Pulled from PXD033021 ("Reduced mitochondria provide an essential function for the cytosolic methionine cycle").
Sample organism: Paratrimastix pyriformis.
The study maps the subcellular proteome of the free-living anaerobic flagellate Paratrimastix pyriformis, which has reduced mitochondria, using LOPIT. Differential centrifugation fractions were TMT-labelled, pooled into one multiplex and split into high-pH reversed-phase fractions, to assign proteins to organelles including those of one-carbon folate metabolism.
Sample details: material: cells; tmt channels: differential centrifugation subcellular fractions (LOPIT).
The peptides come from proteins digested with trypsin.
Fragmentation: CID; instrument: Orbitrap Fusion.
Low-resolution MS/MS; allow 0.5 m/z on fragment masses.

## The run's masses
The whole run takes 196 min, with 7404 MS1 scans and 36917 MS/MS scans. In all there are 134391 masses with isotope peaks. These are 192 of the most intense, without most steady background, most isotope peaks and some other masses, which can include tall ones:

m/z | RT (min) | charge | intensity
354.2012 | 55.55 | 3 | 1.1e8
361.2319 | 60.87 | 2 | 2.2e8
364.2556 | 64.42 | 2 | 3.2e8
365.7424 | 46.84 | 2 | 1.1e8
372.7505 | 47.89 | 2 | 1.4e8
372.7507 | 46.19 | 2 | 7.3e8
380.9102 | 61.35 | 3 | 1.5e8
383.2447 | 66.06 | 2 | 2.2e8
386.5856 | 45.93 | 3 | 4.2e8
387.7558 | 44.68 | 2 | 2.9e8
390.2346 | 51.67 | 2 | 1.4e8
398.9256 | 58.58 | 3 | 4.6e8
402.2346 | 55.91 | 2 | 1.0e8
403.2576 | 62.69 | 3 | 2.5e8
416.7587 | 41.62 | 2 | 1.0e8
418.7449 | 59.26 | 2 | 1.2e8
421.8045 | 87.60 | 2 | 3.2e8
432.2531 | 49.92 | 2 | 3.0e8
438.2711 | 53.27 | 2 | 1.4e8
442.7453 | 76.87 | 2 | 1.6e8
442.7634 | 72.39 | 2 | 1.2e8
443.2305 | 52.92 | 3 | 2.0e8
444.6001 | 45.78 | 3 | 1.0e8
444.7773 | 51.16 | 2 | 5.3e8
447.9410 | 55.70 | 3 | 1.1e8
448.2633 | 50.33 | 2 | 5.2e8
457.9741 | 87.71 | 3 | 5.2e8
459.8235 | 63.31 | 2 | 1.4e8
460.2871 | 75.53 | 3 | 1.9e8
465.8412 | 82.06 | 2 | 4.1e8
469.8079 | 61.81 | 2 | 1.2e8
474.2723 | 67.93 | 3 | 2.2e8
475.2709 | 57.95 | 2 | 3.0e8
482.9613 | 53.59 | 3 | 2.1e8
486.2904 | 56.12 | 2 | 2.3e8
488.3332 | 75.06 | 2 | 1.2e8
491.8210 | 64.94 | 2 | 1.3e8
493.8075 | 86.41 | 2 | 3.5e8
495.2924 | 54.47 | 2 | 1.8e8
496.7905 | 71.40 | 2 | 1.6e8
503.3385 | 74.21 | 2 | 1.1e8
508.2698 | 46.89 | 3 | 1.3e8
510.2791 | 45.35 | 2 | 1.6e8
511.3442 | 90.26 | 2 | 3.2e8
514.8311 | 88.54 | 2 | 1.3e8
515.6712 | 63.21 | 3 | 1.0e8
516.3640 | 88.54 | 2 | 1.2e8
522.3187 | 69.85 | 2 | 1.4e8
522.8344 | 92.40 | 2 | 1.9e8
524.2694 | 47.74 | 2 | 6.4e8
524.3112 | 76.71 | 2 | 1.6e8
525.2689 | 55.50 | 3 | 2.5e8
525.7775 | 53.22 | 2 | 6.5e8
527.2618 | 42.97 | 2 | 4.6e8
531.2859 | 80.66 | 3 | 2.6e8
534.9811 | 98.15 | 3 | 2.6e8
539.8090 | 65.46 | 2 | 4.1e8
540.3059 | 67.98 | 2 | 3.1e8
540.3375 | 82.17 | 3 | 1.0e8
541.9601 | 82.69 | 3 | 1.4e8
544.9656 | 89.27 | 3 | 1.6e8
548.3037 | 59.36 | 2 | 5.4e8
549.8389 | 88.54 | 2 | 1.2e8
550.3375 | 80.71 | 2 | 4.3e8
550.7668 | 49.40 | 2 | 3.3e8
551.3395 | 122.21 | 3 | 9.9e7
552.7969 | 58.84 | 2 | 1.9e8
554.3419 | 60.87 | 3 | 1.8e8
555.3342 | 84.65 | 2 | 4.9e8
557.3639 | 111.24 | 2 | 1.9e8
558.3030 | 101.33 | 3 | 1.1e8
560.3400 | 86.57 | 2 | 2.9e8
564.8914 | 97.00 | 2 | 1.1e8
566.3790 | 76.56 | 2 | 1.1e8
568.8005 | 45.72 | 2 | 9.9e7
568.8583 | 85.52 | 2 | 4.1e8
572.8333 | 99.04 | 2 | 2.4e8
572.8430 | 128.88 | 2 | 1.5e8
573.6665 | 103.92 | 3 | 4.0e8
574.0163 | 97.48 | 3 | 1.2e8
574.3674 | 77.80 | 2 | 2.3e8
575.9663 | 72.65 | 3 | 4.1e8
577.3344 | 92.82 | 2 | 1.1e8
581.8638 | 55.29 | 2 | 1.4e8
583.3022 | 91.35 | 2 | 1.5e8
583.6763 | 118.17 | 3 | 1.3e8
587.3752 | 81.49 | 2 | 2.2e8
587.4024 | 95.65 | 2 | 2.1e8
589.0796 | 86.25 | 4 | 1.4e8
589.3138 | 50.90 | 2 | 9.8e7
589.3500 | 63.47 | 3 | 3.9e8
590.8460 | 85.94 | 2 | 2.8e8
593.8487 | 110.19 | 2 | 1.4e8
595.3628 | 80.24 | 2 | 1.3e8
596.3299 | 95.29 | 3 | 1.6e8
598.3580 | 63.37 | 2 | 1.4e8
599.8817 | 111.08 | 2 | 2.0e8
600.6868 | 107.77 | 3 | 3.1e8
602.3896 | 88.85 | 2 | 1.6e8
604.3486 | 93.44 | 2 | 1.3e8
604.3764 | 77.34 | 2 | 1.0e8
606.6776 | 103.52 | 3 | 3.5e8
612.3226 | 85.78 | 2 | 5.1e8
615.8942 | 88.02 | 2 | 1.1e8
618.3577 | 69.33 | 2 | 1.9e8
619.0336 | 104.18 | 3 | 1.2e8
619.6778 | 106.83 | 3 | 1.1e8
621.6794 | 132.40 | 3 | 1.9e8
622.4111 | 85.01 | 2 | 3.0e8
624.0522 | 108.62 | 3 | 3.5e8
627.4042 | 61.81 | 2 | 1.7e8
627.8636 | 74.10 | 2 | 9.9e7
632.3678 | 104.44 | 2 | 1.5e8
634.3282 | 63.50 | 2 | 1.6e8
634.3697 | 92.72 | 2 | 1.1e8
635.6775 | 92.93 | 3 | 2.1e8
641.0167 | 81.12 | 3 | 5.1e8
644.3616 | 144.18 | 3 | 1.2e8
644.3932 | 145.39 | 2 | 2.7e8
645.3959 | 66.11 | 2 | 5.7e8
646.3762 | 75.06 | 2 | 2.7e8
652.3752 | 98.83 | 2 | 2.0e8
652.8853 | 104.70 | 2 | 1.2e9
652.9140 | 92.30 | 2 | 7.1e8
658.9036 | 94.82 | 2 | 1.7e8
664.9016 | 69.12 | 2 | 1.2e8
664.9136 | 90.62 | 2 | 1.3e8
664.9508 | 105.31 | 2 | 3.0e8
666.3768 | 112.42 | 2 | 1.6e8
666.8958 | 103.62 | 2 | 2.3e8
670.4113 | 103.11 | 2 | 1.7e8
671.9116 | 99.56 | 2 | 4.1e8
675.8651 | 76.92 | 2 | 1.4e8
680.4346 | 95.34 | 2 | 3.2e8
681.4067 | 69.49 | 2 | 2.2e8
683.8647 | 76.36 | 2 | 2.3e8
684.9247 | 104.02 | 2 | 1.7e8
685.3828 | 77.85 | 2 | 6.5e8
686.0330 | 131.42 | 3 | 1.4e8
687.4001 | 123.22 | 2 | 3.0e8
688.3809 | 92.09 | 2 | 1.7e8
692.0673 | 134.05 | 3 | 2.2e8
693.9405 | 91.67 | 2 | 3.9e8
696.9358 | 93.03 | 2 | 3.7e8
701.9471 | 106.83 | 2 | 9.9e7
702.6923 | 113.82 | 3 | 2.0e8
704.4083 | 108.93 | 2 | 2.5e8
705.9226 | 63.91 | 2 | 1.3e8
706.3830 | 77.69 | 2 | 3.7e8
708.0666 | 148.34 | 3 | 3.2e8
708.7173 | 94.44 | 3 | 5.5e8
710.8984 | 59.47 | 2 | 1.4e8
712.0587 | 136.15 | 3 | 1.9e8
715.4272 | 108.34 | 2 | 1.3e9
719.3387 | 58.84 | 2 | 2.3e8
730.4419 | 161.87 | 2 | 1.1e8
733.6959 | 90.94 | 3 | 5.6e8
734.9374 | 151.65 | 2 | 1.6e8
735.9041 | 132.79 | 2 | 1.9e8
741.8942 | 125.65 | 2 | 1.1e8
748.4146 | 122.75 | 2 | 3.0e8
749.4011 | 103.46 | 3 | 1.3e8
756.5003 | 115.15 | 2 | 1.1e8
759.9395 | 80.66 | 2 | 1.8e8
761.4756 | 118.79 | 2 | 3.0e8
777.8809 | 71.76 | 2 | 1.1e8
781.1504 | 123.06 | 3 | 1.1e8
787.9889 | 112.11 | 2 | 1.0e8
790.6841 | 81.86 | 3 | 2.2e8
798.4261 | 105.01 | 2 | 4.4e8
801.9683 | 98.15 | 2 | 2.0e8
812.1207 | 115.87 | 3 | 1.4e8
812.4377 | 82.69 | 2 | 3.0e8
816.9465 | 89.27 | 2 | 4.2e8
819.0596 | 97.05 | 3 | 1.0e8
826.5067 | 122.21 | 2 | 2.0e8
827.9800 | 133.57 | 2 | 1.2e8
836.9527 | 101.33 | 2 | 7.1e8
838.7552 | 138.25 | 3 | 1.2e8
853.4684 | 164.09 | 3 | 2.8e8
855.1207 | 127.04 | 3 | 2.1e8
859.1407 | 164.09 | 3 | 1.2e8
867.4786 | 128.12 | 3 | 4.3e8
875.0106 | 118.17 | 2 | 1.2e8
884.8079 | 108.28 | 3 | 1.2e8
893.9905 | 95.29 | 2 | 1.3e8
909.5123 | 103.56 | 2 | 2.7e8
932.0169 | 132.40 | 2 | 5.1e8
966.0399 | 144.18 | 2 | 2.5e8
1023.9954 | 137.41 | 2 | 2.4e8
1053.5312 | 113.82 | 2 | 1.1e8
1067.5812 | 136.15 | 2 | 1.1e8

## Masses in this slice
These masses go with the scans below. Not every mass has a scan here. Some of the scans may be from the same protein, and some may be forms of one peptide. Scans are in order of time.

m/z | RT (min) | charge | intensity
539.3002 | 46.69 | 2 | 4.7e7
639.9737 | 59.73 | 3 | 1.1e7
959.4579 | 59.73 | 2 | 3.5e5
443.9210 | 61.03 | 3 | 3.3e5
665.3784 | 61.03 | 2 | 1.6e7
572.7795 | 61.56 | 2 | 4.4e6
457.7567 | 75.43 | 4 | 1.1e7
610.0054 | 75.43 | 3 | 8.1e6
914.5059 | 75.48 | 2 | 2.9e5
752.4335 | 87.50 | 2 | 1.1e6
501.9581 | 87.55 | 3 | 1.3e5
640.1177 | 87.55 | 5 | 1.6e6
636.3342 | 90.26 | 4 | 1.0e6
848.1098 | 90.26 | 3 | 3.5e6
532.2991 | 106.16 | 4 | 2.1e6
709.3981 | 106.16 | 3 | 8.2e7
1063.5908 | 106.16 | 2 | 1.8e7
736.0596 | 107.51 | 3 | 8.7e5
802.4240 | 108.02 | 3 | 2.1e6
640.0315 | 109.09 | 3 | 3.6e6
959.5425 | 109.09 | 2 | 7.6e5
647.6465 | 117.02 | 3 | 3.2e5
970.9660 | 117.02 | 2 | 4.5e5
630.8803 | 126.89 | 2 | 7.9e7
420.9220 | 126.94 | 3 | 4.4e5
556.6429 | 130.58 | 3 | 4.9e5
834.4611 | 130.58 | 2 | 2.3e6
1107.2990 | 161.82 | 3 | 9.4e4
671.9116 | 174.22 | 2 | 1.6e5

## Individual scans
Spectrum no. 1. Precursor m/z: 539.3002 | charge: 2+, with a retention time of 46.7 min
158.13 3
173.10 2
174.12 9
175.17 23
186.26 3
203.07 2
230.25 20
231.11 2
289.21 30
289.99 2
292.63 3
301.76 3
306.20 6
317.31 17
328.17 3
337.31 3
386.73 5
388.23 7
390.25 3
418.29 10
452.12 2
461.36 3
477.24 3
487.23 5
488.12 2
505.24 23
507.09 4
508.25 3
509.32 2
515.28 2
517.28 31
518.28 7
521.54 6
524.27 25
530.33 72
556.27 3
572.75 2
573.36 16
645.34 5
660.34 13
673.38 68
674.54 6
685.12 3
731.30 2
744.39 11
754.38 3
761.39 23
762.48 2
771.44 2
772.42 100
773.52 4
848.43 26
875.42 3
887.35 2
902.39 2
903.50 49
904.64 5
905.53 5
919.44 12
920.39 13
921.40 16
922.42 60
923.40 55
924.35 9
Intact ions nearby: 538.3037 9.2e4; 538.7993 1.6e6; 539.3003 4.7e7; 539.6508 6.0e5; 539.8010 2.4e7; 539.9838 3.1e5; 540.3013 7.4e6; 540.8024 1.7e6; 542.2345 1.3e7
Labelled peaks: y1-NH3 (158.13) | y1 (175.17) | a1 (289.21) | y2 (306.20) | b1 (317.31) | y3-NH3 (388.23) | a2 (390.25) | b2 (418.29) | a3 (477.24) | b3-H2O (487.23) | b3-H2O 13C (488.12) | b3 (505.24) | precursor-H2O 2+ (530.33) | y5-NH3 (556.27) | y5 (573.36) | a5 (645.34) | y6 (660.34) | b5 (673.38) | b5 13C (674.54) | y7-NH3 (744.39) | b6-H2O (754.38) | y7 (761.39) | y7 13C (762.48) | b6 (772.42) | b6 13C (773.52) | b7 (903.50) | b7 13C (904.64)
What it could be:
  (tmt)-STSPAVMR - confident
Protein: Ribosome production factor 1 (PAPYR_6219, A0ABQ8UI52)

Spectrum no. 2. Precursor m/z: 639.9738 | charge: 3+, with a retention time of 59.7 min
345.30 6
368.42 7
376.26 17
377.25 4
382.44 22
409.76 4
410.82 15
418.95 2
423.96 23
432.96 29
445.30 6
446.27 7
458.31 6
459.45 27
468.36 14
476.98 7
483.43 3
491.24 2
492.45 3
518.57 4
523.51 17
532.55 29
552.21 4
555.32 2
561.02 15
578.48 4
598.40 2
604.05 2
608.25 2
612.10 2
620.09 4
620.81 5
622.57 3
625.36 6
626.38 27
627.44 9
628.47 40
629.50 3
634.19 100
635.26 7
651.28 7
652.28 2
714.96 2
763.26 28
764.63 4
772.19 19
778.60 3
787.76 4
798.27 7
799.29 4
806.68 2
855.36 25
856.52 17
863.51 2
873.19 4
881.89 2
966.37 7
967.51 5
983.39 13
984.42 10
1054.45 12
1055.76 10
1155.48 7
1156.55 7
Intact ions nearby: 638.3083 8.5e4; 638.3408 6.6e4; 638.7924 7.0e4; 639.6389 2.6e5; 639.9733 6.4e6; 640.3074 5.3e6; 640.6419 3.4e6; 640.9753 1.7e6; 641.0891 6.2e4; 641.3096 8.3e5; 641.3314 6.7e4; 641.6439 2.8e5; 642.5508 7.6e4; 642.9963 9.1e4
Labelled peaks: b1 (345.30) | y3 (376.26) | y3 13C (377.25) | b5 2+ (382.44) | b6 2+ (432.96) | b2 (458.31) | b7-H2O 2+ (459.45) | b7 2+ (468.36) | y4 (491.24) | y8 2+ (492.45) | b8-H2O 2+ (523.51) | b8 2+ (532.55) | b3 (555.32) | b9 2+ (561.02) | y10 2+ (578.48) | a4 (598.40) | b10-H2O 2+ (625.36) | b4 (626.38) | b4 13C (627.44) | y5 (651.28) | y5 13C (652.28) | b12 2+ (772.19) | y6 (798.27) | y6 13C (799.29) | y7 (855.36) | y7 13C (856.52) | y8-NH3 (966.37) | y8 (983.39) | y8 13C (984.42) | y9 (1054.45) | y10 (1155.48) | y10 13C (1156.55)
What it could be:
  (tmt)-DIPAHTAQGFC(cam)DSNR - confident
Protein: Ribosome production factor 1 (PAPYR_6219, A0ABQ8UI52)

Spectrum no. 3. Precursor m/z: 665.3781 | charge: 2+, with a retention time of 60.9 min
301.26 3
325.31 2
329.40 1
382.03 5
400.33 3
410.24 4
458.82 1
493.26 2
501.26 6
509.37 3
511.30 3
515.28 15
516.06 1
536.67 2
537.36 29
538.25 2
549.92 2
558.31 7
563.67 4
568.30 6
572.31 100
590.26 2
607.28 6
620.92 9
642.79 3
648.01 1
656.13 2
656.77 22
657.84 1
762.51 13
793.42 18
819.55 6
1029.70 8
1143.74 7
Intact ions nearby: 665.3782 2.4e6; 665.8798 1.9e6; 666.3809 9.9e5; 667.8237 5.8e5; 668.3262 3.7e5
Labelled peaks: b1 (329.40) | b2 (400.33) | y10 2+ (501.26) | a3 (509.37) | y5 (511.30) | b8 2+ (515.28) | b3 (537.36) | b3 13C (538.25) | y6 (568.30) | b9 2+ (572.31) | b10 2+ (620.92) | precursor-H2O 2+ (656.77) | b5 (762.51) | y8 (793.42) | b6 (819.55) | b8 (1029.70) | b9 (1143.74)
What it could be:
  (tmt)-VAHPQGPINPA - confident
Protein: Ribosome production factor 1 (PAPYR_6219, A0ABQ8UI52)

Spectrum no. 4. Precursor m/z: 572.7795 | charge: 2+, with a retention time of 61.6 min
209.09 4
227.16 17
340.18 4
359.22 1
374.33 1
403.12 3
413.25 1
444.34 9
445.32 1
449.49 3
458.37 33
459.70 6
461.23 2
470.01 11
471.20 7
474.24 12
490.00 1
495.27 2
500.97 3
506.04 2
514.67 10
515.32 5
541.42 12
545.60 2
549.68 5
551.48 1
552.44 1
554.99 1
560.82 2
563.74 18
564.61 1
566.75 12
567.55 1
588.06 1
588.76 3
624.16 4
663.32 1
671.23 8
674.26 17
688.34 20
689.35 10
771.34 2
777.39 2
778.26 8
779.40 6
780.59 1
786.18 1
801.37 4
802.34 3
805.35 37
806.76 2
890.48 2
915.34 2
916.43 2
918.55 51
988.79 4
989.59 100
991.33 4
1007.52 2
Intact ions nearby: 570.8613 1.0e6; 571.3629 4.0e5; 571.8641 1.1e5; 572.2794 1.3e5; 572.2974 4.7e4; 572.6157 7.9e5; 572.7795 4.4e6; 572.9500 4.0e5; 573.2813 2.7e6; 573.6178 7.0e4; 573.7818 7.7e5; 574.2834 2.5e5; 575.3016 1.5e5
Labelled peaks: y2-H2O (209.09) | y2 (227.16) | y3 (340.18) | b2 (474.24) | precursor-H2O 2+ (563.74) | y6 (671.23) | b4 (674.26) | a5 (777.39) | b5 (805.35) | a6 (890.48) | b6 (918.55) | b7 (989.59)
What it could be:
  (tmt)-EDAEMIAH - confident
Protein: Ribosome production factor 1 (PAPYR_6219, A0ABQ8UI52)

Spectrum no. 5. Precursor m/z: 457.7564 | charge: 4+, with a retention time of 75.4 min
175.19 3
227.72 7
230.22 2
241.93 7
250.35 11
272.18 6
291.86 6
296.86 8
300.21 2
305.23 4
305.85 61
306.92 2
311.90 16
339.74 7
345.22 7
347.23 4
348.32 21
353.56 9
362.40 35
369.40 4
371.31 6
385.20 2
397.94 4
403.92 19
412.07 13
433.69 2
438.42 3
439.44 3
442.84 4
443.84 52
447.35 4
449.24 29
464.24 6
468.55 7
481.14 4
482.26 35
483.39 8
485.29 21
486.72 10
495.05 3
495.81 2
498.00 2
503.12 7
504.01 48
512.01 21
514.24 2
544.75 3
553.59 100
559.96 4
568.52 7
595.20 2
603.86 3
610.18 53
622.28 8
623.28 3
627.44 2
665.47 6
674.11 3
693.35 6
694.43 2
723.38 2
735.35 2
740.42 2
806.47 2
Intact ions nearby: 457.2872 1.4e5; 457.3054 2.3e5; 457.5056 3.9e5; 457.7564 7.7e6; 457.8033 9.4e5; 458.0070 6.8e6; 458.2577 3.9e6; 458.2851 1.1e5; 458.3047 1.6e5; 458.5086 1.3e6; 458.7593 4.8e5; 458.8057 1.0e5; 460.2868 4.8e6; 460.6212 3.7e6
Labelled peaks: y1 (175.19) | y2 (272.18) | b3 2+ (305.85) | y5 2+ (311.90) | b1 (345.22) | y6 2+ (347.23) | b4 2+ (362.40) | y3 (371.31) | y7 2+ (403.92) | b5 2+ (412.07) | b2-H2O (464.24) | b2 (482.26) | b2 13C (483.39) | y4 (485.29) | b11 3+ (486.72) | y9 2+ (504.01) | b7 2+ (512.01) | y10 2+ (553.59) | b8 2+ (568.52) | b9 2+ (603.86) | y11 2+ or b3 (610.18) | y5 (622.28) | y5 13C (623.28) | y6 (693.35) | y6 13C (694.43) | b4 (723.38) | y7 (806.47)
What it could be:
  (tmt)-DHQIVAEIAHNVPR - confident
Protein: Ribosome production factor 1 (PAPYR_6219, A0ABQ8UI52)

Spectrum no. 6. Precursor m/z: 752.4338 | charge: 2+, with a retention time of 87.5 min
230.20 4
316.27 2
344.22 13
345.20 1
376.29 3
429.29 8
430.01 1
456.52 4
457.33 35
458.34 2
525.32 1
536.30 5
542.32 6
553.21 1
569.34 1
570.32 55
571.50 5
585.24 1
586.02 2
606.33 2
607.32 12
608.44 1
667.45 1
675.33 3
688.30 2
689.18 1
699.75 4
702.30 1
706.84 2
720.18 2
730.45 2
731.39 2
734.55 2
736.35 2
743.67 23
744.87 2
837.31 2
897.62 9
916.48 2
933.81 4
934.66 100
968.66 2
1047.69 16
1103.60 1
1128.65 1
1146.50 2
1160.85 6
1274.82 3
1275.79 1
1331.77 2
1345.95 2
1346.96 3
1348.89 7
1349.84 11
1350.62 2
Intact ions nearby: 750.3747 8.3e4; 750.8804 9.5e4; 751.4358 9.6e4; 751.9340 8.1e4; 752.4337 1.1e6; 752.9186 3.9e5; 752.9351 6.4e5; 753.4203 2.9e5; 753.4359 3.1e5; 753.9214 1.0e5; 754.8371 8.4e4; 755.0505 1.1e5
Labelled peaks: a1 (316.27) | b1 (344.22) | y1 (376.29) | a2 (429.29) | b2 (457.33) | b2 13C (458.34) | y2 (536.30) | a3 (542.32) | b3 (570.32) | b3 13C (571.50) | y3 (607.32) | y3 13C (608.44) | b4 (667.45) | y4 (736.35) | precursor-H2O 2+ (743.67) | b6 (897.62) | y6 (934.66) | b7 (968.66) | y7 (1047.69) | b8 (1128.65) | y8 (1160.85)
What it could be:
  (tmt)-NLLPTEAC(cam)K(tmt) - confident
Protein: Ribosome production factor 1 (PAPYR_6219, A0ABQ8UI52)

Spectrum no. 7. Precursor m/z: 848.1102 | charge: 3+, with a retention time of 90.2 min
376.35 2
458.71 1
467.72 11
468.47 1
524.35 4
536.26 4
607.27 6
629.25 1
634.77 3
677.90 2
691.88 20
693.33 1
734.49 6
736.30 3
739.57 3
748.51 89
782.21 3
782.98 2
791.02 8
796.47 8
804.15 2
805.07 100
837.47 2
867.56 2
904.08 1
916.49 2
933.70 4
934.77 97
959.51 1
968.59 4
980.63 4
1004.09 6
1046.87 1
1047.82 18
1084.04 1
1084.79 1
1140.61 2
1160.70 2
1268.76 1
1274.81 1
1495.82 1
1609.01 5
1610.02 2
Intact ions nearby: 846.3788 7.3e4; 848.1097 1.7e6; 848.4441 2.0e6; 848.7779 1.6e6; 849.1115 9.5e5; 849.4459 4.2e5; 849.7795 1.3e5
Against scan 6, the neutral mass is about 1038.46 Da heavier. Shared peaks include scan 6's y2, y3, y4, y6, y7 and y8. Moved by the same mass: scan 6's b2 to 1495.82 (b11 here), b3 to 1609.01 (b12 here).
Labelled peaks: y6 2+ (467.72) | y7 2+ (524.35) | y2 (536.26) | y3 (607.27) | b9 2+ (634.77) | b10 2+ (691.88) | y4 (736.30) | b11-H2O 2+ (739.57) | b11 2+ (748.51) | y11 2+ (782.21) | b5 (796.47) | b12 2+ (805.07) | y6-H2O (916.49) | y6 (934.77) | b15 2+ (968.59) | b7 (980.63) | b16 2+ (1004.09) | y7 (1047.82) | b8 (1140.61) | y8 (1160.70) | b9 (1268.76) | y9 (1274.81) | b11 (1495.82) | b12 (1609.01) | b12 13C (1610.02)
What it could be:
  (tmt)-HQAETALC(cam)QNLLPTEAC(cam)K(tmt) - confident
Protein: Ribosome production factor 1 (PAPYR_6219, A0ABQ8UI52)

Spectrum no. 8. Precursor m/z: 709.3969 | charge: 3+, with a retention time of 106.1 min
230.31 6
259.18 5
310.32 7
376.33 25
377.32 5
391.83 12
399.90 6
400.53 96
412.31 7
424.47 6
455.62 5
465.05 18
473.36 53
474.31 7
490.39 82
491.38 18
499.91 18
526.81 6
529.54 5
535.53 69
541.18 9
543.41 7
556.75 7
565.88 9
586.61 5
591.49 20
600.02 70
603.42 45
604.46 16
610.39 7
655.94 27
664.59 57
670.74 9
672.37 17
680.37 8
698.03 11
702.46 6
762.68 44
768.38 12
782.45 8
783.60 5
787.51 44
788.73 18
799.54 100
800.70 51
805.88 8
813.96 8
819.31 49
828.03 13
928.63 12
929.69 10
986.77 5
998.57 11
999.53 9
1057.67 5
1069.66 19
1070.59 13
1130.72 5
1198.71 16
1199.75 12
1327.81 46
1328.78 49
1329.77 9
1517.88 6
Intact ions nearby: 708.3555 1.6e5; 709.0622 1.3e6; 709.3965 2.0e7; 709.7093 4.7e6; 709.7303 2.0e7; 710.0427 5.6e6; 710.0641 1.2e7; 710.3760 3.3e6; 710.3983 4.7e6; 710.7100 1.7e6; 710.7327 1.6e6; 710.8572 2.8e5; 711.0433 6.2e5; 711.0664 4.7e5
Labelled peaks: y1 (376.33) | y1 13C (377.32) | y5 2+ (400.53) | b2-H2O (412.31) | y6 2+ (465.05) | y2-NH3 (473.36) | y2-NH3 13C (474.31) | y2 (490.39) | y2 13C (491.38) | b7 2+ (499.91) | y7 2+ (529.54) | b8 2+ (535.53) | b3 (543.41) | b9 2+ (600.02) | y3 (603.42) | y3 13C (604.46) | b10 2+ (664.59) | y10 2+ (670.74) | b4 (672.37) | y4 (702.46) | b12 2+ (762.68) | b5 (787.51) | y5 (799.54) | y5 13C (800.70) | b13 2+ (819.31) | y6 (928.63) | b7 (998.57) | b7 13C (999.53) | y7 (1057.67) | b8 (1069.66) | b8 13C (1070.59) | b9 (1198.71) | b9 13C (1199.75) | b10 (1327.81)
What it could be:
  (tmt)-VTIEDPNAEEPVLNK(tmt) - confident
Protein: Ribosome production factor 1 (PAPYR_6219, A0ABQ8UI52)

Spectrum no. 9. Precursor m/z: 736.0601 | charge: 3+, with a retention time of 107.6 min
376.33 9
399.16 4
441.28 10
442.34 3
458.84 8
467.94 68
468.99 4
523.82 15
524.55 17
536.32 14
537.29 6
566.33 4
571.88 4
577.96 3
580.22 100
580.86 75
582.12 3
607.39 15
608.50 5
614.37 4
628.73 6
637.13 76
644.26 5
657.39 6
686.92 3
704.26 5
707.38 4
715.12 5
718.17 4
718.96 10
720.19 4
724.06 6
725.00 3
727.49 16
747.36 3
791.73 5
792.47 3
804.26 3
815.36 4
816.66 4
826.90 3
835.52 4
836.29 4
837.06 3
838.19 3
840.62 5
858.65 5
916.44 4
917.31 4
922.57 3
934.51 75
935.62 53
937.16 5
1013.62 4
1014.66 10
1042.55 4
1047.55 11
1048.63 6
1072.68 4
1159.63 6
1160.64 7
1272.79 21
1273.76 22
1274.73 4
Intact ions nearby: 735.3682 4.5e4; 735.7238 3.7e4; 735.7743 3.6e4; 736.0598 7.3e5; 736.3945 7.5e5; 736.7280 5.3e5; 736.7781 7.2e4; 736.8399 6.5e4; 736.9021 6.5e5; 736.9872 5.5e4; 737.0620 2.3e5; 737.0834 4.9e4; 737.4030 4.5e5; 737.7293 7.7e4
Against scan 7, this peptide measures about 336.15 Da lighter. The peaks in common include scan 7's y2, y3, y6, y6 2+, y7, y7 2+ and y8. Moved by the same mass, divided by the ion's charge: scan 7's b10 2+ to 523.82 (b7 2+ here), b11 to 1159.63 (b8 here), b11 2+ to 580.22 (b8 2+ here), b12 to 1272.79 (b9 here), b12 2+ to 637.13 (b9 2+ here).
Labelled peaks: y1 (376.33) | y6 2+ (467.94) | b7 2+ (523.82) | y7 2+ (524.55) | y2 (536.32) | y2 13C (537.29) | b8 2+ (580.22) | y3 (607.39) | y3 13C (608.50) | b9 2+ (637.13) | y6 (934.51) | y6 13C (935.62) | y7 (1047.55) | y7 13C (1048.63) | b8 (1159.63) | y8 (1160.64) | b9 (1272.79)
What it could be:
  (tmt)-ETALC(cam)QNLLPTEAC(cam)K(tmt) - confident
Protein: Ribosome production factor 1 (PAPYR_6219, A0ABQ8UI52)

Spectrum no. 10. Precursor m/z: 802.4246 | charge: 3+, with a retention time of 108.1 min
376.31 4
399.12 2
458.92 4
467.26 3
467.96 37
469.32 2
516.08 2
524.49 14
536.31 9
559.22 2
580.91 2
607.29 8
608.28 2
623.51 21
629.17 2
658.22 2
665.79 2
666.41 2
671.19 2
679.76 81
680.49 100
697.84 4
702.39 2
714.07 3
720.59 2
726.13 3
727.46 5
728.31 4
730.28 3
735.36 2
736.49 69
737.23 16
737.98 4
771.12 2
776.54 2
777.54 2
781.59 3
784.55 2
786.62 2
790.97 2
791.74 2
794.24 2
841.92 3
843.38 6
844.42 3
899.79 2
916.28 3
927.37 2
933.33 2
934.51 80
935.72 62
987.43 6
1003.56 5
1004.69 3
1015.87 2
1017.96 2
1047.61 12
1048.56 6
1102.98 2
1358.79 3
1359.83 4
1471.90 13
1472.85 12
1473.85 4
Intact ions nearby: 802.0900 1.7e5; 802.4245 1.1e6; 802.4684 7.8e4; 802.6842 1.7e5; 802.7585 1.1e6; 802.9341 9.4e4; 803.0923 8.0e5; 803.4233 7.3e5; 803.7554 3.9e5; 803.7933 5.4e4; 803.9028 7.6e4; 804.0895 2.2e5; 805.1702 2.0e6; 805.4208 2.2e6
Against scan 7, the neutral mass is about 137.06 Da lighter. Recurring here: scan 7's y2, y3, y6, y6 2+, y7 and y7 2+. Shifted by that mass, divided by the ion's charge: that scan's b7 to 843.38 (b6 here), b8 to 1003.56 (b7 here), b10 2+ to 623.51 (b9 2+ here), b11 to 1358.79 (b10 here), b11 2+ to 679.76 (b10 2+ here).
Labelled peaks: y1 (376.31) | y6 2+ (467.96) | y7 2+ (524.49) | y2 (536.31) | y8 2+ (580.91) | y3 (607.29) | y3 13C (608.28) | b9 2+ (623.51) | b10 2+ (679.76) | b11-H2O 2+ (727.46) | b5 (730.28) | y4 or b11 2+ (736.49) | b6 (843.38) | b6 13C (844.42) | y6 (934.51) | b7 (1003.56) | b7 13C (1004.69) | y7 (1047.61) | y7 13C (1048.56) | b10 (1358.79) | b11 (1471.90) | b11 13C (1472.85)
What it could be:
  (tmt)-QAETALC(cam)QNLLPTEAC(cam)K(tmt) - confident
Protein: Ribosome production factor 1 (PAPYR_6219, A0ABQ8UI52)

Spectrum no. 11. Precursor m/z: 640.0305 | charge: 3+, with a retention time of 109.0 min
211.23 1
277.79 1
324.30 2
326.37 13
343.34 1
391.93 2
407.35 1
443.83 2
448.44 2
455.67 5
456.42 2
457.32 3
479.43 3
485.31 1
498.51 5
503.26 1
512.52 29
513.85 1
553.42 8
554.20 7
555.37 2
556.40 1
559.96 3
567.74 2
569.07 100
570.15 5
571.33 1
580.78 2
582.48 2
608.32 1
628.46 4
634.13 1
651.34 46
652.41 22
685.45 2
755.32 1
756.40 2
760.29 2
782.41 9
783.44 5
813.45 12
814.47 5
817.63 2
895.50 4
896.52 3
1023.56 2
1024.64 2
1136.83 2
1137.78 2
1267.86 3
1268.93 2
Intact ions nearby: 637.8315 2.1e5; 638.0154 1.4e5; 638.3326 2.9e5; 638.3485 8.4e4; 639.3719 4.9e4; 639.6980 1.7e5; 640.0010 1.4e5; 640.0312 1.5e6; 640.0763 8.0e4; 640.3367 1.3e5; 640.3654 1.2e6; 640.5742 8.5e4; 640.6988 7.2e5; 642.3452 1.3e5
Labelled peaks: y6 2+ (326.37) | y7 2+ (391.93) | b3 (485.31) | b8 2+ (512.52) | y10 2+ (553.42) | b9-H2O 2+ (559.96) | b9 2+ (569.07) | y6 (651.34) | y6 13C (652.41) | b5 (685.45) | y7 (782.41) | y7 13C (783.44) | b6 (813.45) | b6 13C (814.47) | y8 (895.50) | y8 13C (896.52) | b8 (1023.56) | b9 (1136.83) | b10 (1267.86) | b10 13C (1268.93)
What it could be:
  (tmt)-AALAEQPILMPPPGQR - confident
Protein: Ribosome production factor 1 (PAPYR_6219, A0ABQ8UI52)

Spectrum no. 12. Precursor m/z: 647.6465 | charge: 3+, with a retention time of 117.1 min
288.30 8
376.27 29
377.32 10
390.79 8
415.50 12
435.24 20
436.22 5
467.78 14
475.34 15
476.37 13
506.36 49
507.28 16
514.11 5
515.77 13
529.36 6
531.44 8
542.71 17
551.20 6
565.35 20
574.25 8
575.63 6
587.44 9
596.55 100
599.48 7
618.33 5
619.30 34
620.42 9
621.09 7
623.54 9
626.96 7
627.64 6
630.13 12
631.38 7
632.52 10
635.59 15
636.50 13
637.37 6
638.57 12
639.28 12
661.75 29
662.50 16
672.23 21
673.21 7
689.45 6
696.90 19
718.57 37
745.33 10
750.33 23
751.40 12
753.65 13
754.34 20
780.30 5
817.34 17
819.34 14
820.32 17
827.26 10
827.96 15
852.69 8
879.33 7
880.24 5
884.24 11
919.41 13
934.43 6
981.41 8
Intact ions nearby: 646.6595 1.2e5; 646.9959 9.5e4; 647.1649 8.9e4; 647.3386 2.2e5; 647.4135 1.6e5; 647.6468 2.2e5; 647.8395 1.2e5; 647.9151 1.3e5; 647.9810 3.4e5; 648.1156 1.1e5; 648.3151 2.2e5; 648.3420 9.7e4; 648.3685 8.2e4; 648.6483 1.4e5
Labelled peaks: y2 (288.30) | y3 (435.24) | y3 13C (436.22) | y4 (506.36) | y4 13C (507.28) | b8 2+ (596.55) | y5 (619.30) | y5 13C (620.42) | y10 2+ (635.59) | b9 2+ (661.75) | b4 (672.23) | b4 13C (673.21) | b10 2+ (718.57) | y6 (750.33) | y6 13C (751.40) | b11 2+ (754.34) | b5 (819.34) | b12 2+ (827.26) | y7 (879.33) | b6 (934.43)
What it could be:
  (tmt)-C(cam)GPQFDQEMLAM(ox)LR - confident
Protein: Ribosome production factor 1 (PAPYR_6219, A0ABQ8UI52)

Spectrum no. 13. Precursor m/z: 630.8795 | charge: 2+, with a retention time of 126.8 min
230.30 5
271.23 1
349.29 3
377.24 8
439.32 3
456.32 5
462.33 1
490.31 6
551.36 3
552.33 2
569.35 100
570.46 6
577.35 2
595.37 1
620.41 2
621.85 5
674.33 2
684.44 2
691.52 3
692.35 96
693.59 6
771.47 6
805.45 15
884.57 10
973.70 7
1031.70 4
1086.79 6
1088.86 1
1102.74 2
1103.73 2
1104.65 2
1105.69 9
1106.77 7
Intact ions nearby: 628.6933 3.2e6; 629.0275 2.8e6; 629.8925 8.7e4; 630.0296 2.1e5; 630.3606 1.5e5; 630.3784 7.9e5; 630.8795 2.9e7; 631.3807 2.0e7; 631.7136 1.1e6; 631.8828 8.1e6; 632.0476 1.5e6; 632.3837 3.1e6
Labelled peaks: y2-NH3 (271.23) | a1 (349.29) | b1 (377.24) | y4-NH3 (439.32) | y4 (456.32) | a2 (462.33) | b2 (490.31) | y5-H2O (551.36) | y5 (569.35) | y5 13C (570.46) | b3 (577.35) | precursor-H2O 2+ (621.85) | b4-H2O (674.33) | b4 (692.35) | y7 (771.47) | b5 (805.45) | y8 (884.57) | b7 (973.70) | b8 (1086.79)
What it could be:
  (tmt)-FLSDLPALR - confident
Protein: Ribosome production factor 1 (PAPYR_6219, A0ABQ8UI52)

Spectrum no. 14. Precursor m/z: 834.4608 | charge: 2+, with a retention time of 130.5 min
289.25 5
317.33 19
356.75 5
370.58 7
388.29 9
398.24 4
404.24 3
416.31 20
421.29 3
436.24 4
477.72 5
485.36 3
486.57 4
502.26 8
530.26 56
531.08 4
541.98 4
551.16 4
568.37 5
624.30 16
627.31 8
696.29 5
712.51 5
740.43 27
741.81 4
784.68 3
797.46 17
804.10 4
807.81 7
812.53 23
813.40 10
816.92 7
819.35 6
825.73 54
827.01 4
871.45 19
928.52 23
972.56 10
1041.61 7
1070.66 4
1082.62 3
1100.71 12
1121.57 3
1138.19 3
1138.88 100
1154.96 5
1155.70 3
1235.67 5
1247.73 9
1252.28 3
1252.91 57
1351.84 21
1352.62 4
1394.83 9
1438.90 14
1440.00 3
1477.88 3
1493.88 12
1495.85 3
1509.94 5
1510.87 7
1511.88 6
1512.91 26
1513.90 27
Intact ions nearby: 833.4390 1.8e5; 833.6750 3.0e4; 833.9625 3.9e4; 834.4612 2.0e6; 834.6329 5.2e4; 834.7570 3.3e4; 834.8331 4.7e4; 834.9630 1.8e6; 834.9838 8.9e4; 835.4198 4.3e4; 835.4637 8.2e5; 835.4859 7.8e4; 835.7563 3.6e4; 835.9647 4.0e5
Labelled peaks: a1 (289.25) | b1 (317.33) | a2 (388.29) | b2-H2O (398.24) | y3-NH3 (404.24) | b2 (416.31) | y3 (421.29) | a3 (502.26) | b3 (530.26) | b3 13C (531.08) | y4 (568.37) | b4 (627.31) | y5 (696.29) | a5 (712.51) | b5 (740.43) | y6 (797.46) | precursor-H2O 2+ (825.73) | b6 (871.45) | y7 (928.52) | b7 (972.56) | y8 (1041.61) | b8-H2O (1082.62) | b8 (1100.71) | y9-NH3 (1121.57) | y9 (1138.88) | y10-NH3 (1235.67) | b9 (1247.73) | y10 (1252.91) | y11 (1351.84) | b10 (1394.83) | b11 (1493.88)
What it could be:
  (tmt)-SVNPIMTQFFVR - confident
Protein: Ribosome production factor 1 (PAPYR_6219, A0ABQ8UI52)

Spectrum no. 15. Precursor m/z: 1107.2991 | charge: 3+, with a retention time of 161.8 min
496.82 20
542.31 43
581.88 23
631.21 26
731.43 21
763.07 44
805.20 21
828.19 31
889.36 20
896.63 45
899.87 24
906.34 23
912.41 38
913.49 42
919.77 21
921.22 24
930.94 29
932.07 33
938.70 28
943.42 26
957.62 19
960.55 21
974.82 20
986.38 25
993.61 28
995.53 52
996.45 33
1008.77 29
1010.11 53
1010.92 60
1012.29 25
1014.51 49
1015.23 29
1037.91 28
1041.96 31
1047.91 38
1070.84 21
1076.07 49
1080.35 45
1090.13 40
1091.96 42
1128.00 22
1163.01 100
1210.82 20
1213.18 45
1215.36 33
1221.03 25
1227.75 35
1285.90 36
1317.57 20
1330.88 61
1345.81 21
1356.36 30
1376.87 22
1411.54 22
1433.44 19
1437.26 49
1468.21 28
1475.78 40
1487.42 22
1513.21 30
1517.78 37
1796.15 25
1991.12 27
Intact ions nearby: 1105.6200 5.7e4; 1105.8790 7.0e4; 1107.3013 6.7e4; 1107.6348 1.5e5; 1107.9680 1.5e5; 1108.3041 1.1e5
Labelled peaks: b8 2+ (496.82) | b10 2+ (581.88) | y14 2+ (763.07) | y8 (913.49) | y19 2+ (995.53) | y9 (1014.51) | y21-H2O 2+ (1070.84) | b9 (1091.96) | b10 (1163.01) | y24 2+ (1213.18) | b25 2+ (1317.57) | b12 (1330.88) | b17 (1796.15)
What it could be:
  (tmt)-LTLGLPAPVAPAPVTPANPDAITPQ(deam)ATLNLR - possible
  (tmt)-LTLGLPAPVAPAPVTPANPDAITPQATLN(deam)LR - unlikely
These differ only in where the modification sits.
Protein: Ribosome production factor 1 (PAPYR_6219, A0ABQ8UI52)

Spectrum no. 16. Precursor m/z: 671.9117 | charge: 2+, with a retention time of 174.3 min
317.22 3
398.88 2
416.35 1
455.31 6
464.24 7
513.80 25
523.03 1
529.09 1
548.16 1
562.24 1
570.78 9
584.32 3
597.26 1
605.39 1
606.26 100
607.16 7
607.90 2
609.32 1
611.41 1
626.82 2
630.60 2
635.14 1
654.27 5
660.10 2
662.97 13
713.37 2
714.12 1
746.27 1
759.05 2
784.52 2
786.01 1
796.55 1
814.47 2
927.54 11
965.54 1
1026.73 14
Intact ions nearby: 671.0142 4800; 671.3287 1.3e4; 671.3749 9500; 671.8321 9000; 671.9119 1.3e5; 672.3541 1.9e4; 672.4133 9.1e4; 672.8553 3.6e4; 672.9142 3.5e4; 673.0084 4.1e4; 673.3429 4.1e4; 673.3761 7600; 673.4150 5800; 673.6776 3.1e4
Labelled peaks: y3 (317.22) | b4 (584.32) | y6 (630.60) | precursor-H2O 2+ (662.97) | b5 (713.37) | b7 (927.54) | b8 (1026.73)
What it could be:
  (tmt)-AALVETLVNAI - confident
Protein: Ribosome production factor 1 (PAPYR_6219, A0ABQ8UI52)

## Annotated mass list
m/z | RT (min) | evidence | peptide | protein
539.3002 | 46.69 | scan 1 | (tmt)-STSPAVMR | Ribosome production factor 1 (A0ABQ8UI52)
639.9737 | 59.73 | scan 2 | (tmt)-DIPAHTAQGFC(cam)DSNR | Ribosome production factor 1 (A0ABQ8UI52)
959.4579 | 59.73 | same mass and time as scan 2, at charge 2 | (tmt)-DIPAHTAQGFC(cam)DSNR | Ribosome production factor 1 (A0ABQ8UI52)
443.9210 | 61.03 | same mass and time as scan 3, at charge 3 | (tmt)-VAHPQGPINPA | Ribosome production factor 1 (A0ABQ8UI52)
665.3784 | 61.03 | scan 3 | (tmt)-VAHPQGPINPA | Ribosome production factor 1 (A0ABQ8UI52)
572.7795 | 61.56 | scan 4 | (tmt)-EDAEMIAH | Ribosome production factor 1 (A0ABQ8UI52)
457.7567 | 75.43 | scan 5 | (tmt)-DHQIVAEIAHNVPR | Ribosome production factor 1 (A0ABQ8UI52)
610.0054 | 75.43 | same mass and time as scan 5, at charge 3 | (tmt)-DHQIVAEIAHNVPR | Ribosome production factor 1 (A0ABQ8UI52)
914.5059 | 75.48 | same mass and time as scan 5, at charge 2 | (tmt)-DHQIVAEIAHNVPR | Ribosome production factor 1 (A0ABQ8UI52)
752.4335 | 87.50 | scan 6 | (tmt)-NLLPTEAC(cam)K(tmt) | Ribosome production factor 1 (A0ABQ8UI52)
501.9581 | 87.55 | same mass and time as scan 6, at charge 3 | (tmt)-NLLPTEAC(cam)K(tmt) | Ribosome production factor 1 (A0ABQ8UI52)
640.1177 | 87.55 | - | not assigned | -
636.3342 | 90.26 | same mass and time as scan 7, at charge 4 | (tmt)-HQAETALC(cam)QNLLPTEAC(cam)K(tmt) | Ribosome production factor 1 (A0ABQ8UI52)
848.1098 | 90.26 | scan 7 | (tmt)-HQAETALC(cam)QNLLPTEAC(cam)K(tmt) | Ribosome production factor 1 (A0ABQ8UI52)
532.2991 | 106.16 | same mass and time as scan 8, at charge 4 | (tmt)-VTIEDPNAEEPVLNK(tmt) | Ribosome production factor 1 (A0ABQ8UI52)
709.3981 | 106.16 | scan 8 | (tmt)-VTIEDPNAEEPVLNK(tmt) | Ribosome production factor 1 (A0ABQ8UI52)
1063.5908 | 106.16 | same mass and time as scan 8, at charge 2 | (tmt)-VTIEDPNAEEPVLNK(tmt) | Ribosome production factor 1 (A0ABQ8UI52)
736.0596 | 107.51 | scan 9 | (tmt)-ETALC(cam)QNLLPTEAC(cam)K(tmt) | Ribosome production factor 1 (A0ABQ8UI52)
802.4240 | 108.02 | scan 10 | (tmt)-QAETALC(cam)QNLLPTEAC(cam)K(tmt) | Ribosome production factor 1 (A0ABQ8UI52)
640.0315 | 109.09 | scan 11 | (tmt)-AALAEQPILMPPPGQR | Ribosome production factor 1 (A0ABQ8UI52)
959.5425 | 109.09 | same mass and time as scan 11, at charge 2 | (tmt)-AALAEQPILMPPPGQR | Ribosome production factor 1 (A0ABQ8UI52)
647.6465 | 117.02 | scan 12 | (tmt)-C(cam)GPQFDQEMLAM(ox)LR | Ribosome production factor 1 (A0ABQ8UI52)
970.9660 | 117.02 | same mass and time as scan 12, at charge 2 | (tmt)-C(cam)GPQFDQEMLAM(ox)LR | Ribosome production factor 1 (A0ABQ8UI52)
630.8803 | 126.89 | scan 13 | (tmt)-FLSDLPALR | Ribosome production factor 1 (A0ABQ8UI52)
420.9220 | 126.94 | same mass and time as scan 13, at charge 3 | (tmt)-FLSDLPALR | Ribosome production factor 1 (A0ABQ8UI52)
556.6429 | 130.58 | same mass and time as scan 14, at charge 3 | (tmt)-SVNPIMTQFFVR | Ribosome production factor 1 (A0ABQ8UI52)
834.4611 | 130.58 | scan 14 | (tmt)-SVNPIMTQFFVR | Ribosome production factor 1 (A0ABQ8UI52)
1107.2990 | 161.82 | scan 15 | (tmt)-LTLGLPAPVAPAPVTPANPDAITPQ(deam)ATLNLR (site uncertain) | Ribosome production factor 1 (A0ABQ8UI52)
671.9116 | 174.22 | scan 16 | (tmt)-AALVETLVNAI | Ribosome production factor 1 (A0ABQ8UI52)

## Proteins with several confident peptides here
- Scans 1, 2, 3, 4, 5, 6, 7, 8, 9, 10, 11, 12, 13, 14, 15 and 16: 16 peptides of Ribosome production factor 1 (PAPYR_6219, A0ABQ8UI52). These scans cover residues 785-809, 898-913, 938-946, 952-966, 968-981, 1080-1124, 1138-1148, 1183-1197, 1225-1243 and 1291-1302 of its 1488 residues.